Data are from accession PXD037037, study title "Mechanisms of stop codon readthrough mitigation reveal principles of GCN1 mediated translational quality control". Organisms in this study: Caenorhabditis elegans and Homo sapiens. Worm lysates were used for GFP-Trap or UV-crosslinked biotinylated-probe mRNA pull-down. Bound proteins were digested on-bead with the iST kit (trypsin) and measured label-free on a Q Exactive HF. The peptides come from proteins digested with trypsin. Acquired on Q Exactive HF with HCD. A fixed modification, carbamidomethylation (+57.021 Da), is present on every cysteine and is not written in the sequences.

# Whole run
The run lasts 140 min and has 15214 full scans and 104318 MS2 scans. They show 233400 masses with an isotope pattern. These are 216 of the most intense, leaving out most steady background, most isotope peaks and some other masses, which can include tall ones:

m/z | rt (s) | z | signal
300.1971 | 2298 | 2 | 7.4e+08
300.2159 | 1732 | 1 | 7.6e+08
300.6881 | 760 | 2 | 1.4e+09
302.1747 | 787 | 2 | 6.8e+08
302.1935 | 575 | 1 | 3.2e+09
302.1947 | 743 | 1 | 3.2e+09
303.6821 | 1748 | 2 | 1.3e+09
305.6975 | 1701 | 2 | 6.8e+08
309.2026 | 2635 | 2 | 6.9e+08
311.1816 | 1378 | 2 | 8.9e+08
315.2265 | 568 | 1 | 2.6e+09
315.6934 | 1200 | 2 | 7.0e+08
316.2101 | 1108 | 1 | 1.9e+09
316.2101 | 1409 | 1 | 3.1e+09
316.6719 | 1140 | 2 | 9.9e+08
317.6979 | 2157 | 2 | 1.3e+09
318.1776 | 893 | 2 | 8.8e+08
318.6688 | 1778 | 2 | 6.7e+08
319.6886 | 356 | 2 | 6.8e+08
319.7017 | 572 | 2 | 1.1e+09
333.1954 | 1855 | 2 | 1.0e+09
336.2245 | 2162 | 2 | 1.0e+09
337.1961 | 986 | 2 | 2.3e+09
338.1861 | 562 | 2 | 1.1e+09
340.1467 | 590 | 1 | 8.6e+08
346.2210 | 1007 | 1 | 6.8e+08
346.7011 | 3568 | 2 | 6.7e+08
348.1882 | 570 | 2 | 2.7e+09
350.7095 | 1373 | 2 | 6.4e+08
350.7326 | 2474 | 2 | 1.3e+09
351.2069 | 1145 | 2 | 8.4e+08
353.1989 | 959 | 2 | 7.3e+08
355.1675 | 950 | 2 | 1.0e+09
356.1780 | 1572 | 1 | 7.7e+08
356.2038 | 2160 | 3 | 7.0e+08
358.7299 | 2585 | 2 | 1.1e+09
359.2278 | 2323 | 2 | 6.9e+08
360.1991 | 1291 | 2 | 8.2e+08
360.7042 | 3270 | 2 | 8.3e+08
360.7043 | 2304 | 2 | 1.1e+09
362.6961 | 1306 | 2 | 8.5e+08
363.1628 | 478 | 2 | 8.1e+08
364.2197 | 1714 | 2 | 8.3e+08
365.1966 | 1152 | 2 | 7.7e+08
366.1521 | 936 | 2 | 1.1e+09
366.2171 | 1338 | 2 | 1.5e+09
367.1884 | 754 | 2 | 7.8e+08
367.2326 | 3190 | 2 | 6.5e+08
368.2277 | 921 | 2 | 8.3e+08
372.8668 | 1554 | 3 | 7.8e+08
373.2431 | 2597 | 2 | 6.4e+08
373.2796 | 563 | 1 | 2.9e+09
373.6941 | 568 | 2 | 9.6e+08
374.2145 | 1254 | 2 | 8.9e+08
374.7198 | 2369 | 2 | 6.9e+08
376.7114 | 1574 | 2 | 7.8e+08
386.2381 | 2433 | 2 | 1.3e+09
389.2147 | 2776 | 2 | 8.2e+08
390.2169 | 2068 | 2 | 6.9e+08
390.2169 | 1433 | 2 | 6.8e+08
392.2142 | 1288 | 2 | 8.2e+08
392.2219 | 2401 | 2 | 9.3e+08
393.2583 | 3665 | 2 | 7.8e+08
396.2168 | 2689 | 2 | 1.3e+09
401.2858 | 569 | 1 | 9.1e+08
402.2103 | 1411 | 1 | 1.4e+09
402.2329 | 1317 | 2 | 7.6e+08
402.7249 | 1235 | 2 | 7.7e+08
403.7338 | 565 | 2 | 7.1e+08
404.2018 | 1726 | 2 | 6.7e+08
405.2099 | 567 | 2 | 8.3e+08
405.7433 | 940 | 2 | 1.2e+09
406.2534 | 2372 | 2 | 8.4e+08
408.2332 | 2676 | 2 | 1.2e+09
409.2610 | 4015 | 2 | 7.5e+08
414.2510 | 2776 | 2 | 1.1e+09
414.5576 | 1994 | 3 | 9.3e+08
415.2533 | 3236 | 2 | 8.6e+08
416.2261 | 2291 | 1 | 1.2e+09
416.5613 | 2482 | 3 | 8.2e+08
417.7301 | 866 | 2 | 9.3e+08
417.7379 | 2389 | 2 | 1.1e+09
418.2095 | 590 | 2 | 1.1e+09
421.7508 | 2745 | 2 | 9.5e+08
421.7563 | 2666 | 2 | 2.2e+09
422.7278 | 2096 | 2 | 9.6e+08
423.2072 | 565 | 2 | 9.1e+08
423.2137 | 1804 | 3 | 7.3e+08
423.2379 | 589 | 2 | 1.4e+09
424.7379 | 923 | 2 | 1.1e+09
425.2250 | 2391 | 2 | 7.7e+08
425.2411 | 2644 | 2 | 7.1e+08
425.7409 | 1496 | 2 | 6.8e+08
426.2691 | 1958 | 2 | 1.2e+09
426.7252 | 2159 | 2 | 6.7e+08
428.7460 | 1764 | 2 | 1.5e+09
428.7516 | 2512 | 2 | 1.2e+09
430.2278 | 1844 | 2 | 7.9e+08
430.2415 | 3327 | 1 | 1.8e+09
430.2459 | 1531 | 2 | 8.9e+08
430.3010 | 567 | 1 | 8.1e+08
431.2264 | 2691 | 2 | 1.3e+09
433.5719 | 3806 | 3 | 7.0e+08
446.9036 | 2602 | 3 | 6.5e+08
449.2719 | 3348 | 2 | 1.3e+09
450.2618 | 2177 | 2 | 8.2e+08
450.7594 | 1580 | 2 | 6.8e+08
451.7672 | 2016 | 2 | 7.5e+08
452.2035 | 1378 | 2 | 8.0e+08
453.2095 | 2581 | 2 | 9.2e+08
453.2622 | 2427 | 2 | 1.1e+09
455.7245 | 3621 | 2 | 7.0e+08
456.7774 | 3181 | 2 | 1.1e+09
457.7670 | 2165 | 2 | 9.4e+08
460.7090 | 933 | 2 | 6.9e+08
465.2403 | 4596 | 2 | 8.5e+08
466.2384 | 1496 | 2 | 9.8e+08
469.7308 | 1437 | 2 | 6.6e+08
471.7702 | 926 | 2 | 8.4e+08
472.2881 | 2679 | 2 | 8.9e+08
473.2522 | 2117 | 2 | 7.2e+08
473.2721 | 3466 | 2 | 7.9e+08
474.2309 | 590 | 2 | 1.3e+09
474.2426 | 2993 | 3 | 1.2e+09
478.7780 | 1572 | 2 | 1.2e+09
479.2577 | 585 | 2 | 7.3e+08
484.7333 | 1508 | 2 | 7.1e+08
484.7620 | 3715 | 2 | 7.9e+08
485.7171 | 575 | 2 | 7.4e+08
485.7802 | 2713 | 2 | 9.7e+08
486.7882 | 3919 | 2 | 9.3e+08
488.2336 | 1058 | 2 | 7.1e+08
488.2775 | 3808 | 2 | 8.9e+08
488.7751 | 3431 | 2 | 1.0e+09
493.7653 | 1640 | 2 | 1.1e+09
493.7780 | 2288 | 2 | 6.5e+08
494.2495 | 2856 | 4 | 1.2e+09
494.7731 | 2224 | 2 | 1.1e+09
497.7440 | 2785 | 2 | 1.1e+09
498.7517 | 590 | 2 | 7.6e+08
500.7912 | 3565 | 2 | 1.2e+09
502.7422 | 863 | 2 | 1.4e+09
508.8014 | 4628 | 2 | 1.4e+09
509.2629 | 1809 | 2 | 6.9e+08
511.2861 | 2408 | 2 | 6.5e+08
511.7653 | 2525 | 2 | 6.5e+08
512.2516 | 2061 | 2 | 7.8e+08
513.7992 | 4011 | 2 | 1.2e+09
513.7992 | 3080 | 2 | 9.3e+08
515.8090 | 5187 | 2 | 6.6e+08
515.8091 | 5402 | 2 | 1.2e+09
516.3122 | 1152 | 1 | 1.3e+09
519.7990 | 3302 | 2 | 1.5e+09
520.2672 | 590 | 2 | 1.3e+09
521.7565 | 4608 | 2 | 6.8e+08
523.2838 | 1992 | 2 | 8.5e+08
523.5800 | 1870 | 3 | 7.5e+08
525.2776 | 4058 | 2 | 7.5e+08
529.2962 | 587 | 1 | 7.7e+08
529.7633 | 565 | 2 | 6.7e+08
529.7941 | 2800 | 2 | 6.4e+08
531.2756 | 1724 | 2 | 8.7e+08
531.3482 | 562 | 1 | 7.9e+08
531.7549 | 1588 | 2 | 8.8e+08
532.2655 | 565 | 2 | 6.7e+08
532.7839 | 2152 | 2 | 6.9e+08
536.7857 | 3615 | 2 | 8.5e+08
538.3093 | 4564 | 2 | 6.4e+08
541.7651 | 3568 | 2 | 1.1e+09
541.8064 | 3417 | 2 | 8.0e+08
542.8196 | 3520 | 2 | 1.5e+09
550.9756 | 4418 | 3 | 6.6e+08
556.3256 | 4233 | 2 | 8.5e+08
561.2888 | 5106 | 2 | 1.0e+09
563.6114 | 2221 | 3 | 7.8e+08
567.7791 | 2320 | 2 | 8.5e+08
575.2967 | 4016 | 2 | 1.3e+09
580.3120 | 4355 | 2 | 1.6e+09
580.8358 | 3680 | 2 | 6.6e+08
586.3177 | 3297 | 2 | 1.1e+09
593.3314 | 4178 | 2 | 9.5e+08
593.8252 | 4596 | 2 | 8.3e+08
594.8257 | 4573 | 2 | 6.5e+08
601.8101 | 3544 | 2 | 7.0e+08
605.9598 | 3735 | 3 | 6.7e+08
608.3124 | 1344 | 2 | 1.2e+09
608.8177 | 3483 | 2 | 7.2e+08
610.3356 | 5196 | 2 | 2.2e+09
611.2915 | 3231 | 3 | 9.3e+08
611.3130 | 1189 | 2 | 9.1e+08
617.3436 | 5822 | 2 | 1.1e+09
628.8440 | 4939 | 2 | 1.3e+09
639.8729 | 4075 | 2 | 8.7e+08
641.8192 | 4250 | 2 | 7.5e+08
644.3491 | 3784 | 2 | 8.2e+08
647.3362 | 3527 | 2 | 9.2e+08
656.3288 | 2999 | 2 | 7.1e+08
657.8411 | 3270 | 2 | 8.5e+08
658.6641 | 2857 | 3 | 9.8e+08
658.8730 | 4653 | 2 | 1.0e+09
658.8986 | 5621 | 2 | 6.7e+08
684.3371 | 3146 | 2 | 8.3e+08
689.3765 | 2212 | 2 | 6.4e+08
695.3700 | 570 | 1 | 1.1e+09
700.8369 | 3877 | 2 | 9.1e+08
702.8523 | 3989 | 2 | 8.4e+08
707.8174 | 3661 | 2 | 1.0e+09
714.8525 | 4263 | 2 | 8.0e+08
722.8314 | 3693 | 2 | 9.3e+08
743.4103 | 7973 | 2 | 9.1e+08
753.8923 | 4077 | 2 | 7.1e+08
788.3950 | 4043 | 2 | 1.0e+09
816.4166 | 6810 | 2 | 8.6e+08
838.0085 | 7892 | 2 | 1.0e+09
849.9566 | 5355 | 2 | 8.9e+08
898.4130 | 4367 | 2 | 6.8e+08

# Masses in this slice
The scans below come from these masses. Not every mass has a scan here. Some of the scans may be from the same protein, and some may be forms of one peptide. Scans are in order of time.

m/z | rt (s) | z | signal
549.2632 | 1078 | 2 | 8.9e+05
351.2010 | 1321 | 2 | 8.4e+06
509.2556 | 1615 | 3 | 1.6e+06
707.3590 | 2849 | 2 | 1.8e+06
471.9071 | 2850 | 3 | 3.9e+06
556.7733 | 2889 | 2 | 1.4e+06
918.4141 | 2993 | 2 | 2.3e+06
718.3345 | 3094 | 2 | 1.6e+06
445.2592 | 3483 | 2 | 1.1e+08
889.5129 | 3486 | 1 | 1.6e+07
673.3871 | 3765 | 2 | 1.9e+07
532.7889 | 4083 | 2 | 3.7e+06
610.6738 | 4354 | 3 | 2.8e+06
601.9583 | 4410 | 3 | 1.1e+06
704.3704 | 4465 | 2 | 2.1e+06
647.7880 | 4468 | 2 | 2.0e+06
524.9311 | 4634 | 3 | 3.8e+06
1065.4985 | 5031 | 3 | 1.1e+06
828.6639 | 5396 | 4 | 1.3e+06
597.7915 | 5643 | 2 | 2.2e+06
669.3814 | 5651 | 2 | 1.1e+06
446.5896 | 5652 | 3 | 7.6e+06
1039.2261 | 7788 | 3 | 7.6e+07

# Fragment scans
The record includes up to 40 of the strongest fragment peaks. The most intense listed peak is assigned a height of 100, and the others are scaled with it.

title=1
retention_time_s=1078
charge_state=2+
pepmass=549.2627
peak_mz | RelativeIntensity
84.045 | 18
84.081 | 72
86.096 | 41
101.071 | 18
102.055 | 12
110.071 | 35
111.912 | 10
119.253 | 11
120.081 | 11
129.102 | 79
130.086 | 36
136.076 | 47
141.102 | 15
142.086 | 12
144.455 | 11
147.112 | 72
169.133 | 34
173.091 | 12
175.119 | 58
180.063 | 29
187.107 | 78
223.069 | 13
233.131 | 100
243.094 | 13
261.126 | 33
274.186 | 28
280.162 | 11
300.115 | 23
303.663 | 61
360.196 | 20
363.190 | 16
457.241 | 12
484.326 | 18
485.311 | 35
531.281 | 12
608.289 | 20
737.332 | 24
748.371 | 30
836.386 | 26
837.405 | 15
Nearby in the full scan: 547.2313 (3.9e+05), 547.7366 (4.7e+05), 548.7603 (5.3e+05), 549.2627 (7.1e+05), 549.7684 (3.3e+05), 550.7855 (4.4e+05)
Peak annotations: 147.112 [y1], 363.190 [y3], 608.289 [y6], 737.332 [y7], 836.386 [y8], 261.126 [b2], 360.196 [b3], 129.102 [y1-H2O], 130.086 [y1-NH3], 233.131 [a2], 84.045 [imm(E-H2O)], 84.081 [imm(K-NH3)], 86.096 [imm(L/I)], 102.055 [imm(E)]
Call: M[+15.9949]LVESGTTDK selected as M+1 (99%)

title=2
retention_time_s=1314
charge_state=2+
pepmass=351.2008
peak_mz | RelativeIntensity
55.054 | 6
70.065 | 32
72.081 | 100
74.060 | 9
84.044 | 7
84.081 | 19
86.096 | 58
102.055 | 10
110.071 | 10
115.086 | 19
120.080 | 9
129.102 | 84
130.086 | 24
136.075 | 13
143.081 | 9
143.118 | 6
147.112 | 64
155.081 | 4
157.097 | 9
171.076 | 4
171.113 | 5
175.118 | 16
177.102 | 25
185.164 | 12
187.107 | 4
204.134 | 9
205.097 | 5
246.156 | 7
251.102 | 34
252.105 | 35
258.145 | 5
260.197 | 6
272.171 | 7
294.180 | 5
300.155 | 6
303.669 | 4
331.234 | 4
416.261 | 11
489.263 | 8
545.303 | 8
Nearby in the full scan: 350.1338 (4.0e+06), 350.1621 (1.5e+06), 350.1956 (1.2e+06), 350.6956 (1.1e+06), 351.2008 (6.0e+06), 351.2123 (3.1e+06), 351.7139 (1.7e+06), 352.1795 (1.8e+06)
Peak annotations: 175.118 [y1], 246.156 [y2], 416.261 [y4], 545.303 [y5], 157.097 [b2], 129.102 [a2], 258.145 [a3], 143.118 [int(GL-CO)], 171.113 [int(GL)], 300.155 [int(EGL)], 72.081 [imm(V)], 84.044 [imm(E-H2O)], 86.096 [imm(L/I)], 102.055 [imm(E)]
Call: GVEGLAR (55%)

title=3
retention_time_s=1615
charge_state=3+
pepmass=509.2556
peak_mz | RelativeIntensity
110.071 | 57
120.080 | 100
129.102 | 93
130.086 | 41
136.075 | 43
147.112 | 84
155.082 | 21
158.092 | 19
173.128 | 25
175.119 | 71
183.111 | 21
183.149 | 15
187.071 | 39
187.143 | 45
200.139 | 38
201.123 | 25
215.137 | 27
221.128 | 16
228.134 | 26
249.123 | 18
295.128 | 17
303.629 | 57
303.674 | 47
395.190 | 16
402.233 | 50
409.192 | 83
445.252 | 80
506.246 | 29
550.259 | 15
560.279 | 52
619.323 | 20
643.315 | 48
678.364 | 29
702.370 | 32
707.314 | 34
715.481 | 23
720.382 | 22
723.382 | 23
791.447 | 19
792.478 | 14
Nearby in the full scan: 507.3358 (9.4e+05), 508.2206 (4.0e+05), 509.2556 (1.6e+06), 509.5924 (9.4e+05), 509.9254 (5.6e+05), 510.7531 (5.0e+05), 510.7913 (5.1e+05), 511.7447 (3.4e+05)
Peak annotations: 175.119 [y1], 445.252 [y4], 560.279 [y5], 707.314 [y6], 409.192 [b3], 506.246 [b4], 720.382 [b6], 158.092 [y1-NH3], 643.315 [y6-CH4SO], 702.370 [b6-H2O], 110.071 [imm(H)]
Call: RHDPLTVM[+15.9949]DGVNR (99%)

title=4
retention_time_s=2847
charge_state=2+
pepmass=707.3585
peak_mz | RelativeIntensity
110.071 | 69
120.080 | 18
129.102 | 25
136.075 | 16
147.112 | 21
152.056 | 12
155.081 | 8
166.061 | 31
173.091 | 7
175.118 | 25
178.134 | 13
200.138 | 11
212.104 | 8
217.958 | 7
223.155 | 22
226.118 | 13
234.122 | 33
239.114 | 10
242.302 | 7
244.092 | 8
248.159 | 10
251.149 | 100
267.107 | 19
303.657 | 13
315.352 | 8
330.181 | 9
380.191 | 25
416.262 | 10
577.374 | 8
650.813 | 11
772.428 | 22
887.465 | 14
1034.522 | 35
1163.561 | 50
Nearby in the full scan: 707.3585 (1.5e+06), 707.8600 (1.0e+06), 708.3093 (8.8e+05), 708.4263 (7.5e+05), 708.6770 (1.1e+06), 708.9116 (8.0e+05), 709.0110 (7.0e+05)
Peak annotations: 175.118 [y1], 416.262 [y4], 772.428 [y7], 887.465 [y8], 1034.522 [y9], 1163.561 [y10], 650.813 [y11++], 251.149 [b2], 380.191 [b3], 223.155 [a2], 239.114 [int(HE-CO)], 267.107 [int(HE)], 110.071 [imm(H)], 120.080 [imm(F)]
Call: LHEFDEQVAAVR (99%)

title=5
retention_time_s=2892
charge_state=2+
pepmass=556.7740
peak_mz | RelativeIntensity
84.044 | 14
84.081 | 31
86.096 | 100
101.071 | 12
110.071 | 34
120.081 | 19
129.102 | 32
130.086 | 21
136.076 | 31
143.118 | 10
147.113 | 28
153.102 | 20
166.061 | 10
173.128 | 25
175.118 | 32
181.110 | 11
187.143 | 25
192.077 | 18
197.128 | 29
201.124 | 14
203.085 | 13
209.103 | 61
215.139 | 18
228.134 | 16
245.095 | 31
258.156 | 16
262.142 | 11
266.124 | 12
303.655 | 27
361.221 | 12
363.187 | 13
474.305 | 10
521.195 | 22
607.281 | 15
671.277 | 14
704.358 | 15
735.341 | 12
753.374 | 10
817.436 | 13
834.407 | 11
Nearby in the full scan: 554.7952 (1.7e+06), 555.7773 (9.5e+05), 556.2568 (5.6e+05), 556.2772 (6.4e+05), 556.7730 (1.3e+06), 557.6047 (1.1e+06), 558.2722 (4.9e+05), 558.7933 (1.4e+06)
Peak annotations: 175.118 [y1], 671.277 [y5], 215.139 [b2], 258.156 [y2-CH4SO], 607.281 [y5-CH4SO], 735.341 [y6-CH4SO], 834.407 [y7-CH4SO], 197.128 [b2-H2O], 187.143 [a2], 84.044 [imm(Q-NH3)], 86.096 [imm(L/I)], 101.071 [imm(Q)], 120.081 [imm(F)]
Call: ITVQFSDM[+15.9949]R (90%)

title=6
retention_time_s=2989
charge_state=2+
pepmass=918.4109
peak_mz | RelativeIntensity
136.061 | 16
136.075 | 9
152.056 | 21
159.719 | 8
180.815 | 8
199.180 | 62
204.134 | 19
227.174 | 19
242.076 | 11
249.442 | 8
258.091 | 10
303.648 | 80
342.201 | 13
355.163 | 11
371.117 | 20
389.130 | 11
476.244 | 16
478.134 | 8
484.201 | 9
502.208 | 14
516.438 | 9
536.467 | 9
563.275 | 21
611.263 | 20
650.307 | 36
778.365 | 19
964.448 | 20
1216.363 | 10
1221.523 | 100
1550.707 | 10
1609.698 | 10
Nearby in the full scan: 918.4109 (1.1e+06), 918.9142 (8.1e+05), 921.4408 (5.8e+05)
Peak annotations: 204.134 [y2], 476.244 [y5], 563.275 [y6], 650.307 [y7], 778.365 [y8], 964.448 [y9], 1221.523 [y11], 611.263 [y11++], 227.174 [b2], 342.201 [b3], 199.180 [a2], 258.091 [int(PC)], 389.130 [int(DGSE)]
Call: LIDGSEPCWQSSGSQGK (99%)

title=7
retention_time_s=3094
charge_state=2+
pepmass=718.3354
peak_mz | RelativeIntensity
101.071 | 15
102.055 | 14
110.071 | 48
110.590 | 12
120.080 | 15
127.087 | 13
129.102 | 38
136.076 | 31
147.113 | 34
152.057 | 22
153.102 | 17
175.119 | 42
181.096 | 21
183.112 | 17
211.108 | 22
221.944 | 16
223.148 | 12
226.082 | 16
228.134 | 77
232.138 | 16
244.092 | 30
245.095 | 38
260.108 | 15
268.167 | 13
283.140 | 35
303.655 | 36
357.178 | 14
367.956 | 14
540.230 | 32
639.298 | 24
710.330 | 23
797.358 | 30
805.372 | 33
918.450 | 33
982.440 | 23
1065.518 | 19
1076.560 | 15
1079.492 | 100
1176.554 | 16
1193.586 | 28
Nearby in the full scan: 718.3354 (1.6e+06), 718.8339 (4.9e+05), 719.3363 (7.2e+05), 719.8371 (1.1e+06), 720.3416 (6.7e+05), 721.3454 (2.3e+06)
Peak annotations: none made
Call: not identified

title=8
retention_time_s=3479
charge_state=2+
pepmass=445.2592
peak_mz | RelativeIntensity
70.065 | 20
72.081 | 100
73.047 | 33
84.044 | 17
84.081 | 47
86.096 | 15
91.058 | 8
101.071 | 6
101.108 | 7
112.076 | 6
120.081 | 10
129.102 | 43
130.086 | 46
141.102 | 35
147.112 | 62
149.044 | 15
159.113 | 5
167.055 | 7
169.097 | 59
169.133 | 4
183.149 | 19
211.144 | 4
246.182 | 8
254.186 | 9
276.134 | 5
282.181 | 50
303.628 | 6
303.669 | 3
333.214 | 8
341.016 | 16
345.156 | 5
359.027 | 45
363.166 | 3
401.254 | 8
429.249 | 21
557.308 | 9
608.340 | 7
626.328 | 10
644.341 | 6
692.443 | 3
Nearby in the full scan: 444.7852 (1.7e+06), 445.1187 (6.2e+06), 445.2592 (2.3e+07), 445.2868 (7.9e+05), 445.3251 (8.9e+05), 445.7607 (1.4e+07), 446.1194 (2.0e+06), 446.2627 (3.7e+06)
Peak annotations: 147.112 [y1], 246.182 [y2], 333.214 [y3], 608.340 [y5], 169.097 [b2], 282.181 [b3], 429.249 [b4], 557.308 [b5], 644.341 [b6], 129.102 [y1-H2O], 130.086 [y1-NH3], 626.328 [b6-H2O], 141.102 [a2], 254.186 [a3], 401.254 [a4], 276.134 [int(FQ)], 345.156 [int(FQS-H2O)], 363.166 [int(FQS)], 70.065 [imm(P)], 72.081 [imm(V)], 84.044 [imm(Q-NH3)], 84.081 [imm(K-NH3)], 86.096 [imm(L/I)], 101.071 [imm(Q)], 101.108 [imm(K)], 120.081 [imm(F)]
Call: PALFQSVK (99%)

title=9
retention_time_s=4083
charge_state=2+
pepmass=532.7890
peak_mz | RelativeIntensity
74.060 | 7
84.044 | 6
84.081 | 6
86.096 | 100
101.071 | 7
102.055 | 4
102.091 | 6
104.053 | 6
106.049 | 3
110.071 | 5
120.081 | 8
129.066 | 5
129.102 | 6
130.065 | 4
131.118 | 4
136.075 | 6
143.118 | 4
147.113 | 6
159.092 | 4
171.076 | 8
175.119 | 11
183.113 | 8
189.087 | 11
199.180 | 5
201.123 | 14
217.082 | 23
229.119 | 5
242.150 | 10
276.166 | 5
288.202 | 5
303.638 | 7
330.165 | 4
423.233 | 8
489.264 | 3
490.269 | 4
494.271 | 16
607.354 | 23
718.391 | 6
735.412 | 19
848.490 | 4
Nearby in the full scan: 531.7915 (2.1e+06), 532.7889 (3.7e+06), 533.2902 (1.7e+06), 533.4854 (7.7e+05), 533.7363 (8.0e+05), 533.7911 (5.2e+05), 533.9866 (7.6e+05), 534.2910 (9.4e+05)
Peak annotations: 175.119 [y1], 276.166 [y2], 423.233 [y3], 494.271 [y4], 607.354 [y5], 735.412 [y6], 848.490 [y7], 217.082 [b2], 330.165 [b3], 718.391 [y6-NH3], 74.060 [a1], 189.087 [a2], 201.123 [int(DI-CO)], 229.119 [int(DI)], 242.150 [int(IQ)], 84.044 [imm(Q-NH3)], 86.096 [imm(L/I)], 101.071 [imm(Q)], 120.081 [imm(F)]
Call: TDIQLAFTR (99%)

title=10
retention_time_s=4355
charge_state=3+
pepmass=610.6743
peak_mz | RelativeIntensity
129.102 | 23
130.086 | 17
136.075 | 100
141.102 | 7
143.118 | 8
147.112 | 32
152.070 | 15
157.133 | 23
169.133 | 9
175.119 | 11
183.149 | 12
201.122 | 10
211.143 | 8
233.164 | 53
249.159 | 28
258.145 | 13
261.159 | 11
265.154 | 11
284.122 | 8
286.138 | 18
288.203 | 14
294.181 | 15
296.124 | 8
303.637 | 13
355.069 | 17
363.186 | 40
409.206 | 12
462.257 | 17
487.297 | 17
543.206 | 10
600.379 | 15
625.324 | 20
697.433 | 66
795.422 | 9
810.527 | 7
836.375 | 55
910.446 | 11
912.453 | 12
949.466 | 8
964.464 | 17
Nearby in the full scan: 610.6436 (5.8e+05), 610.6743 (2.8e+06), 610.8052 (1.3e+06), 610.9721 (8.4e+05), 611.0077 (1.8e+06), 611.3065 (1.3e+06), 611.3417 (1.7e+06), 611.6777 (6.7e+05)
Peak annotations: 147.112 [y1], 487.297 [y4], 600.379 [y5], 697.433 [y6], 129.102 [y1-H2O], 130.086 [y1-NH3], 157.133 [a2], 294.181 [int(PPV)], 543.206 [int(PSQDD)]
Call: ALPPVPSQDDIPLSRPK (90%)

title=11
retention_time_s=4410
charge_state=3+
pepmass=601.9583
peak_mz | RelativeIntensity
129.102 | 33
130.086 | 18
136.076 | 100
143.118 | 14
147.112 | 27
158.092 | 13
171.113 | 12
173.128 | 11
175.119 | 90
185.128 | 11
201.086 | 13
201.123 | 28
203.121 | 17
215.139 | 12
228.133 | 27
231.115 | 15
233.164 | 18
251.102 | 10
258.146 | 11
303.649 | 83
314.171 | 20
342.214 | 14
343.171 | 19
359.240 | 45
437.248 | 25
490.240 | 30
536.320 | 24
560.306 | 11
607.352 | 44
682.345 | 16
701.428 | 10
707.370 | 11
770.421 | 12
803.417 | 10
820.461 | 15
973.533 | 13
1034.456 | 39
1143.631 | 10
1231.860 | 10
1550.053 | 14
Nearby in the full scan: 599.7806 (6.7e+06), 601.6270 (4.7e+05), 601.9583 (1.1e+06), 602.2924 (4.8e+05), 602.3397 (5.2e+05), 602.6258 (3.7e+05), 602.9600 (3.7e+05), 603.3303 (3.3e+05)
Peak annotations: 175.119 [y1], 437.248 [y3], 536.320 [y4], 607.352 [y5], 770.421 [y6], 343.171 [b3], 490.240 [b4], 1034.456 [b9], 158.092 [y1-NH3], 143.118 [int(AV-CO)], 171.113 [int(AV)], 173.128 [int(LS-CO)], 201.123 [int(LS)], 136.076 [imm(Y)]
Call: RADFLSNDDYAVYVR (99%)

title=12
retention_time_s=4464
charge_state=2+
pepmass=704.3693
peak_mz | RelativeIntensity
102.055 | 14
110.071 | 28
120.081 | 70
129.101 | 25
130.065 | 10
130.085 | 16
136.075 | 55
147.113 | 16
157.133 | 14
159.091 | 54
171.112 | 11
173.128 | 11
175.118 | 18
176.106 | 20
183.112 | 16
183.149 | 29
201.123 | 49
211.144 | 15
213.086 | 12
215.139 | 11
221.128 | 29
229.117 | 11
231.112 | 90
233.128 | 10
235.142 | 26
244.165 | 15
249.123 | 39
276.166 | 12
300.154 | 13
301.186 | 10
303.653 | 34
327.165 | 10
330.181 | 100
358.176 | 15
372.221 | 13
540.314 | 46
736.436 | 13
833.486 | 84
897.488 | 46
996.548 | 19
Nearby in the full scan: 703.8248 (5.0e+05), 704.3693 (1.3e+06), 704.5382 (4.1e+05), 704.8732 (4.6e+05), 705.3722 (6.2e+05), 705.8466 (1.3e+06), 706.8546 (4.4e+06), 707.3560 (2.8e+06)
Peak annotations: 147.113 [y1], 244.165 [y2], 301.186 [y3], 372.221 [y4], 540.314 [y6], 897.488 [y9], 249.123 [b2], 129.101 [y1-H2O], 130.085 [y1-NH3], 736.436 [y8-CH4SO], 833.486 [y9-CH4SO], 996.548 [y10-CH4SO], 231.112 [b2-H2O], 330.181 [b3-H2O], 221.128 [a2], 173.128 [int(TV-CO)], 183.112 [int(TV-H2O)], 183.149 [int(PI-CO)], 201.123 [int(TV)], 211.144 [int(PI)], 358.176 [int(PIM[+15.9949])], 120.081 [imm(F)], 136.075 [imm(Y)]
Call: FTVYPIM[+15.9949]PAAGPK (99%)

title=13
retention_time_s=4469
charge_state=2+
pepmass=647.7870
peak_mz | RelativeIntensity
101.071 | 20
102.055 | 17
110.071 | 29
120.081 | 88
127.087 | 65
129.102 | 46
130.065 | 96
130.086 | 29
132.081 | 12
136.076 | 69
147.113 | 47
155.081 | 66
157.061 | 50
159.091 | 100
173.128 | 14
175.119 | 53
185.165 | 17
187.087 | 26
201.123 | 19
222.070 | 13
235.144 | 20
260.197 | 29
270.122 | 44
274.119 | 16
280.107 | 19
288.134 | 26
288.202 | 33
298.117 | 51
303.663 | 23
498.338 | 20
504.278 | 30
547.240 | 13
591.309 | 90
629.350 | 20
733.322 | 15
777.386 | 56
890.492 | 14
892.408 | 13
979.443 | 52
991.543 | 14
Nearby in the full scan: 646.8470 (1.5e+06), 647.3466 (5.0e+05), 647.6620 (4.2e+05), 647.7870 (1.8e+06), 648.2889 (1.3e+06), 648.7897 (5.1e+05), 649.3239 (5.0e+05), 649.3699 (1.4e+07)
Peak annotations: 175.119 [y1], 288.202 [y2], 504.278 [y4], 591.309 [y5], 777.386 [y6], 892.408 [y7], 979.443 [y8], 298.117 [b2-H2O], 102.055 [a1], 288.134 [a2], 159.091 [imm(W)]
Call: EWSDWSSELR (99%)

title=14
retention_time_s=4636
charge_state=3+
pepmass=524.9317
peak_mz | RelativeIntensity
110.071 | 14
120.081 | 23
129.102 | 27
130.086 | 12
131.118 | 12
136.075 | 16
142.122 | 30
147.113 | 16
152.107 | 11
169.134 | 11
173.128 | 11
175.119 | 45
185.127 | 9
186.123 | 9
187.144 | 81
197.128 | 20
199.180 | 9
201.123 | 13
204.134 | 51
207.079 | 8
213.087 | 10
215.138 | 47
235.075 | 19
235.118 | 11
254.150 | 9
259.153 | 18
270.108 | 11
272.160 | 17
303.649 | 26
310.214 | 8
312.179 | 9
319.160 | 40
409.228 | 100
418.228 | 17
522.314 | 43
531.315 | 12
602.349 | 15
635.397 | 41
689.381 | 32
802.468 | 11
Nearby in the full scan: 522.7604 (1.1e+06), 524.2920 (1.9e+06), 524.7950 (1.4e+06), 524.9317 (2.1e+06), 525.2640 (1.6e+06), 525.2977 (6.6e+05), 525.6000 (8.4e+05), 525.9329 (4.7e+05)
Peak annotations: 175.119 [y1], 312.179 [y2], 409.228 [y3], 522.314 [y4], 635.397 [y5], 235.075 [b2], 207.079 [a2], 270.108 [int(GPD)], 110.071 [imm(H)], 120.081 [imm(F)]
Call: M[+15.9949]SSFGPDSLLLPHR (90%)

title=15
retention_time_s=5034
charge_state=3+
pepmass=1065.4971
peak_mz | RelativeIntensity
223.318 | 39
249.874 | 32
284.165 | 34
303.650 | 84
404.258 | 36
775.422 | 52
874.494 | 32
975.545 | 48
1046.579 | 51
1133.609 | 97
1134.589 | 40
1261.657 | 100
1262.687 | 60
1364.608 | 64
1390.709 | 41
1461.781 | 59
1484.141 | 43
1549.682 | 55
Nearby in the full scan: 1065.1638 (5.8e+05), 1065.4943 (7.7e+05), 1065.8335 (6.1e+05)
Peak annotations: 404.258 [y3], 775.422 [y6], 874.494 [y7], 975.545 [y8], 1046.579 [y9], 1133.609 [y10], 1261.657 [y12]
Call: LIGPSCDNVEEDMNASAQGASATVLEETRK selected as M+2 (35%); LIGPSCDNVEEDMNASAQ[+0.9840]GASATVLEETRK selected as M+1 (10%); LIGPSCDNVEEDMN[+0.9840]ASAQGASATVLEETRK selected as M+1 (5%); LIGPSCDN[+0.9840]VEEDMNASAQGASATVLEETRK selected as M+1 (5%)

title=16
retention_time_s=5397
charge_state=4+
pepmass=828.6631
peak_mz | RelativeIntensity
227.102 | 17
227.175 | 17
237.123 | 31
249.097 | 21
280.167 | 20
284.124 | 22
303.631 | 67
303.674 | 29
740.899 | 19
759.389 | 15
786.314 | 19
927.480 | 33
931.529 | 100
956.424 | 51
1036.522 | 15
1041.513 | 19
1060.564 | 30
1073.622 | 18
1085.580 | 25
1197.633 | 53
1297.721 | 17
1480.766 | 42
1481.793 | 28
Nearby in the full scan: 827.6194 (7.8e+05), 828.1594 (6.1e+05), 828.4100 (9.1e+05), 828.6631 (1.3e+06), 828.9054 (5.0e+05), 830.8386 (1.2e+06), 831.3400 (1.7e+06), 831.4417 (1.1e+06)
Peak annotations: 931.529 [y8], 1060.564 [y9], 1197.633 [y10], 1480.766 [y13], 740.899 [y13++], 786.314 [b8], 956.424 [b10], 227.102 [int(EP)]
Call: VACGSSHSVAWTTVDVATPSVHEPVLFQTAR selected as M+2 (60%)

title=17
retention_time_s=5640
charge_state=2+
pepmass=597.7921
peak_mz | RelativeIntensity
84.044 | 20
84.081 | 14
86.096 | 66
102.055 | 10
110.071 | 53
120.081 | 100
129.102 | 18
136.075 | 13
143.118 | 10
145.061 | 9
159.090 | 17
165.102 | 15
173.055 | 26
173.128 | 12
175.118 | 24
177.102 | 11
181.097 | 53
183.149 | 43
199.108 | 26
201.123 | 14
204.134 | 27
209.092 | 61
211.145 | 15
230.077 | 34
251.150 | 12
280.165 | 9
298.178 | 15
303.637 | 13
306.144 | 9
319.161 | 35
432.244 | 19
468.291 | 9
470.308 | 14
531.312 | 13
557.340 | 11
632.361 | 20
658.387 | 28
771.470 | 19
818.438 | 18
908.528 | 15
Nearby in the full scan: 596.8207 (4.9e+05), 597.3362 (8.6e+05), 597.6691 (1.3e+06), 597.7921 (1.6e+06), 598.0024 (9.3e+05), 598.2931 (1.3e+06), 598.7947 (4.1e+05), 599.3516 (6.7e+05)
Peak annotations: 204.134 [y2], 319.161 [y3], 432.244 [y4], 531.312 [y5], 632.361 [y6], 818.438 [y7], 173.055 [b2], 230.077 [b3], 129.102 [y1-H2O], 145.061 [a2], 173.128 [int(TV-CO)], 201.123 [int(TV)], 84.081 [imm(K-NH3)], 86.096 [imm(L/I)], 120.081 [imm(F)], 159.090 [imm(W)]
Call: DGGFWTVIDGK (99%)

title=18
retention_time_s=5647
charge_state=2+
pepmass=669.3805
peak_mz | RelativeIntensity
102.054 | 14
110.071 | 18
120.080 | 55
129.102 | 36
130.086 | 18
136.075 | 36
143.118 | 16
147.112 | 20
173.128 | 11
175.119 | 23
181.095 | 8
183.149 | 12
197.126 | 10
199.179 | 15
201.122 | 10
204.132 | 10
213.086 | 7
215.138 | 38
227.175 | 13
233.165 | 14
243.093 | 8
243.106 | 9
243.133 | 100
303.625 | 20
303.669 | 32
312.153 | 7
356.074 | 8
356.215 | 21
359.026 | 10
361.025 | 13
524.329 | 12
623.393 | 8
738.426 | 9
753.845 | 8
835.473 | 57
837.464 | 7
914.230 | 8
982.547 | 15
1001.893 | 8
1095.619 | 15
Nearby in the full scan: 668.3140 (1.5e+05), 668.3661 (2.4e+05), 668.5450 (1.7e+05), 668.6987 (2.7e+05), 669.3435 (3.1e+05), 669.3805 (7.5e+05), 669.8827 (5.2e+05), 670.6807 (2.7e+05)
Peak annotations: 175.119 [y1], 524.329 [y4], 623.393 [y5], 738.426 [y6], 835.473 [y7], 982.547 [y8], 1095.619 [y9], 243.133 [b2], 356.215 [b3], 215.138 [a2], 213.086 [int(PD)], 312.153 [int(PDV)], 102.054 [imm(E)], 110.071 [imm(H)], 120.080 [imm(F)]
Call: LEIFPDVLVHR (99%)

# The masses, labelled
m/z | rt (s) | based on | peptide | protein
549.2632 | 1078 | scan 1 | M[+15.9949]LVESGTTDK selected as M+1 | HERC2
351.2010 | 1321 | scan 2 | GVEGLAR (uncertain) | HERC2 (or a close relative), if the peptide is right
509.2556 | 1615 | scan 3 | RHDPLTVM[+15.9949]DGVNR | HERC2
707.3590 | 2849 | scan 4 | LHEFDEQVAAVR | HERC2
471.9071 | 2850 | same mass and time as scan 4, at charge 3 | LHEFDEQVAAVR | HERC2
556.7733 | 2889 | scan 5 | ITVQFSDM[+15.9949]R | HERC2 (or a close relative)
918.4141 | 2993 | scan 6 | LIDGSEPCWQSSGSQGK | HERC2
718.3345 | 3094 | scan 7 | not assigned | -
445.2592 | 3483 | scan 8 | PALFQSVK | PITPNB
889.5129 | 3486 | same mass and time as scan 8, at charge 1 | PALFQSVK | PITPNB
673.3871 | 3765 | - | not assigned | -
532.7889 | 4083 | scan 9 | TDIQLAFTR | HERC2
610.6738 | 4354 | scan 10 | ALPPVPSQDDIPLSRPK | TMEM237
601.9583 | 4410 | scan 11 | RADFLSNDDYAVYVR | HERC2
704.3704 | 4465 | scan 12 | FTVYPIM[+15.9949]PAAGPK | HERC2
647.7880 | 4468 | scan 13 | EWSDWSSELR | HERC2
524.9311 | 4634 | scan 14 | M[+15.9949]SSFGPDSLLLPHR | HERC2
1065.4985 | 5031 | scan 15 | LIGPSCDNVEEDMNASAQGASATVLEETRK selected as M+2 (only a guess) | HERC2, if the peptide is right
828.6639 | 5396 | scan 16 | VACGSSHSVAWTTVDVATPSVHEPVLFQTAR selected as M+2 (uncertain) | HERC2, if the peptide is right
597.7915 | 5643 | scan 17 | DGGFWTVIDGK | HERC2
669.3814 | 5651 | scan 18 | LEIFPDVLVHR | HERC2
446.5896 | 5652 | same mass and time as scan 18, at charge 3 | LEIFPDVLVHR | HERC2
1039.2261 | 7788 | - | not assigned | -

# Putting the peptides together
- Scans 1, 3, 4, 5, 6, 9, 11, 12, 13, 14, 17 and 18: 12 peptides of E3 ubiquitin-protein ligase HERC2 (HERC2, O95714, Homo sapiens). These scans cover residues 21-29, 1221-1231, 1999-2008, 2242-2250, 2554-2568, 2801-2817, 2822-2832, 3651-3663, 3672-3681, 3704-3716, 4451-4464 and 4639-4650 of its 4834 residues. 1 of the peptides could also come from a close relative. Scans 2, 15 and 16 may belong here too.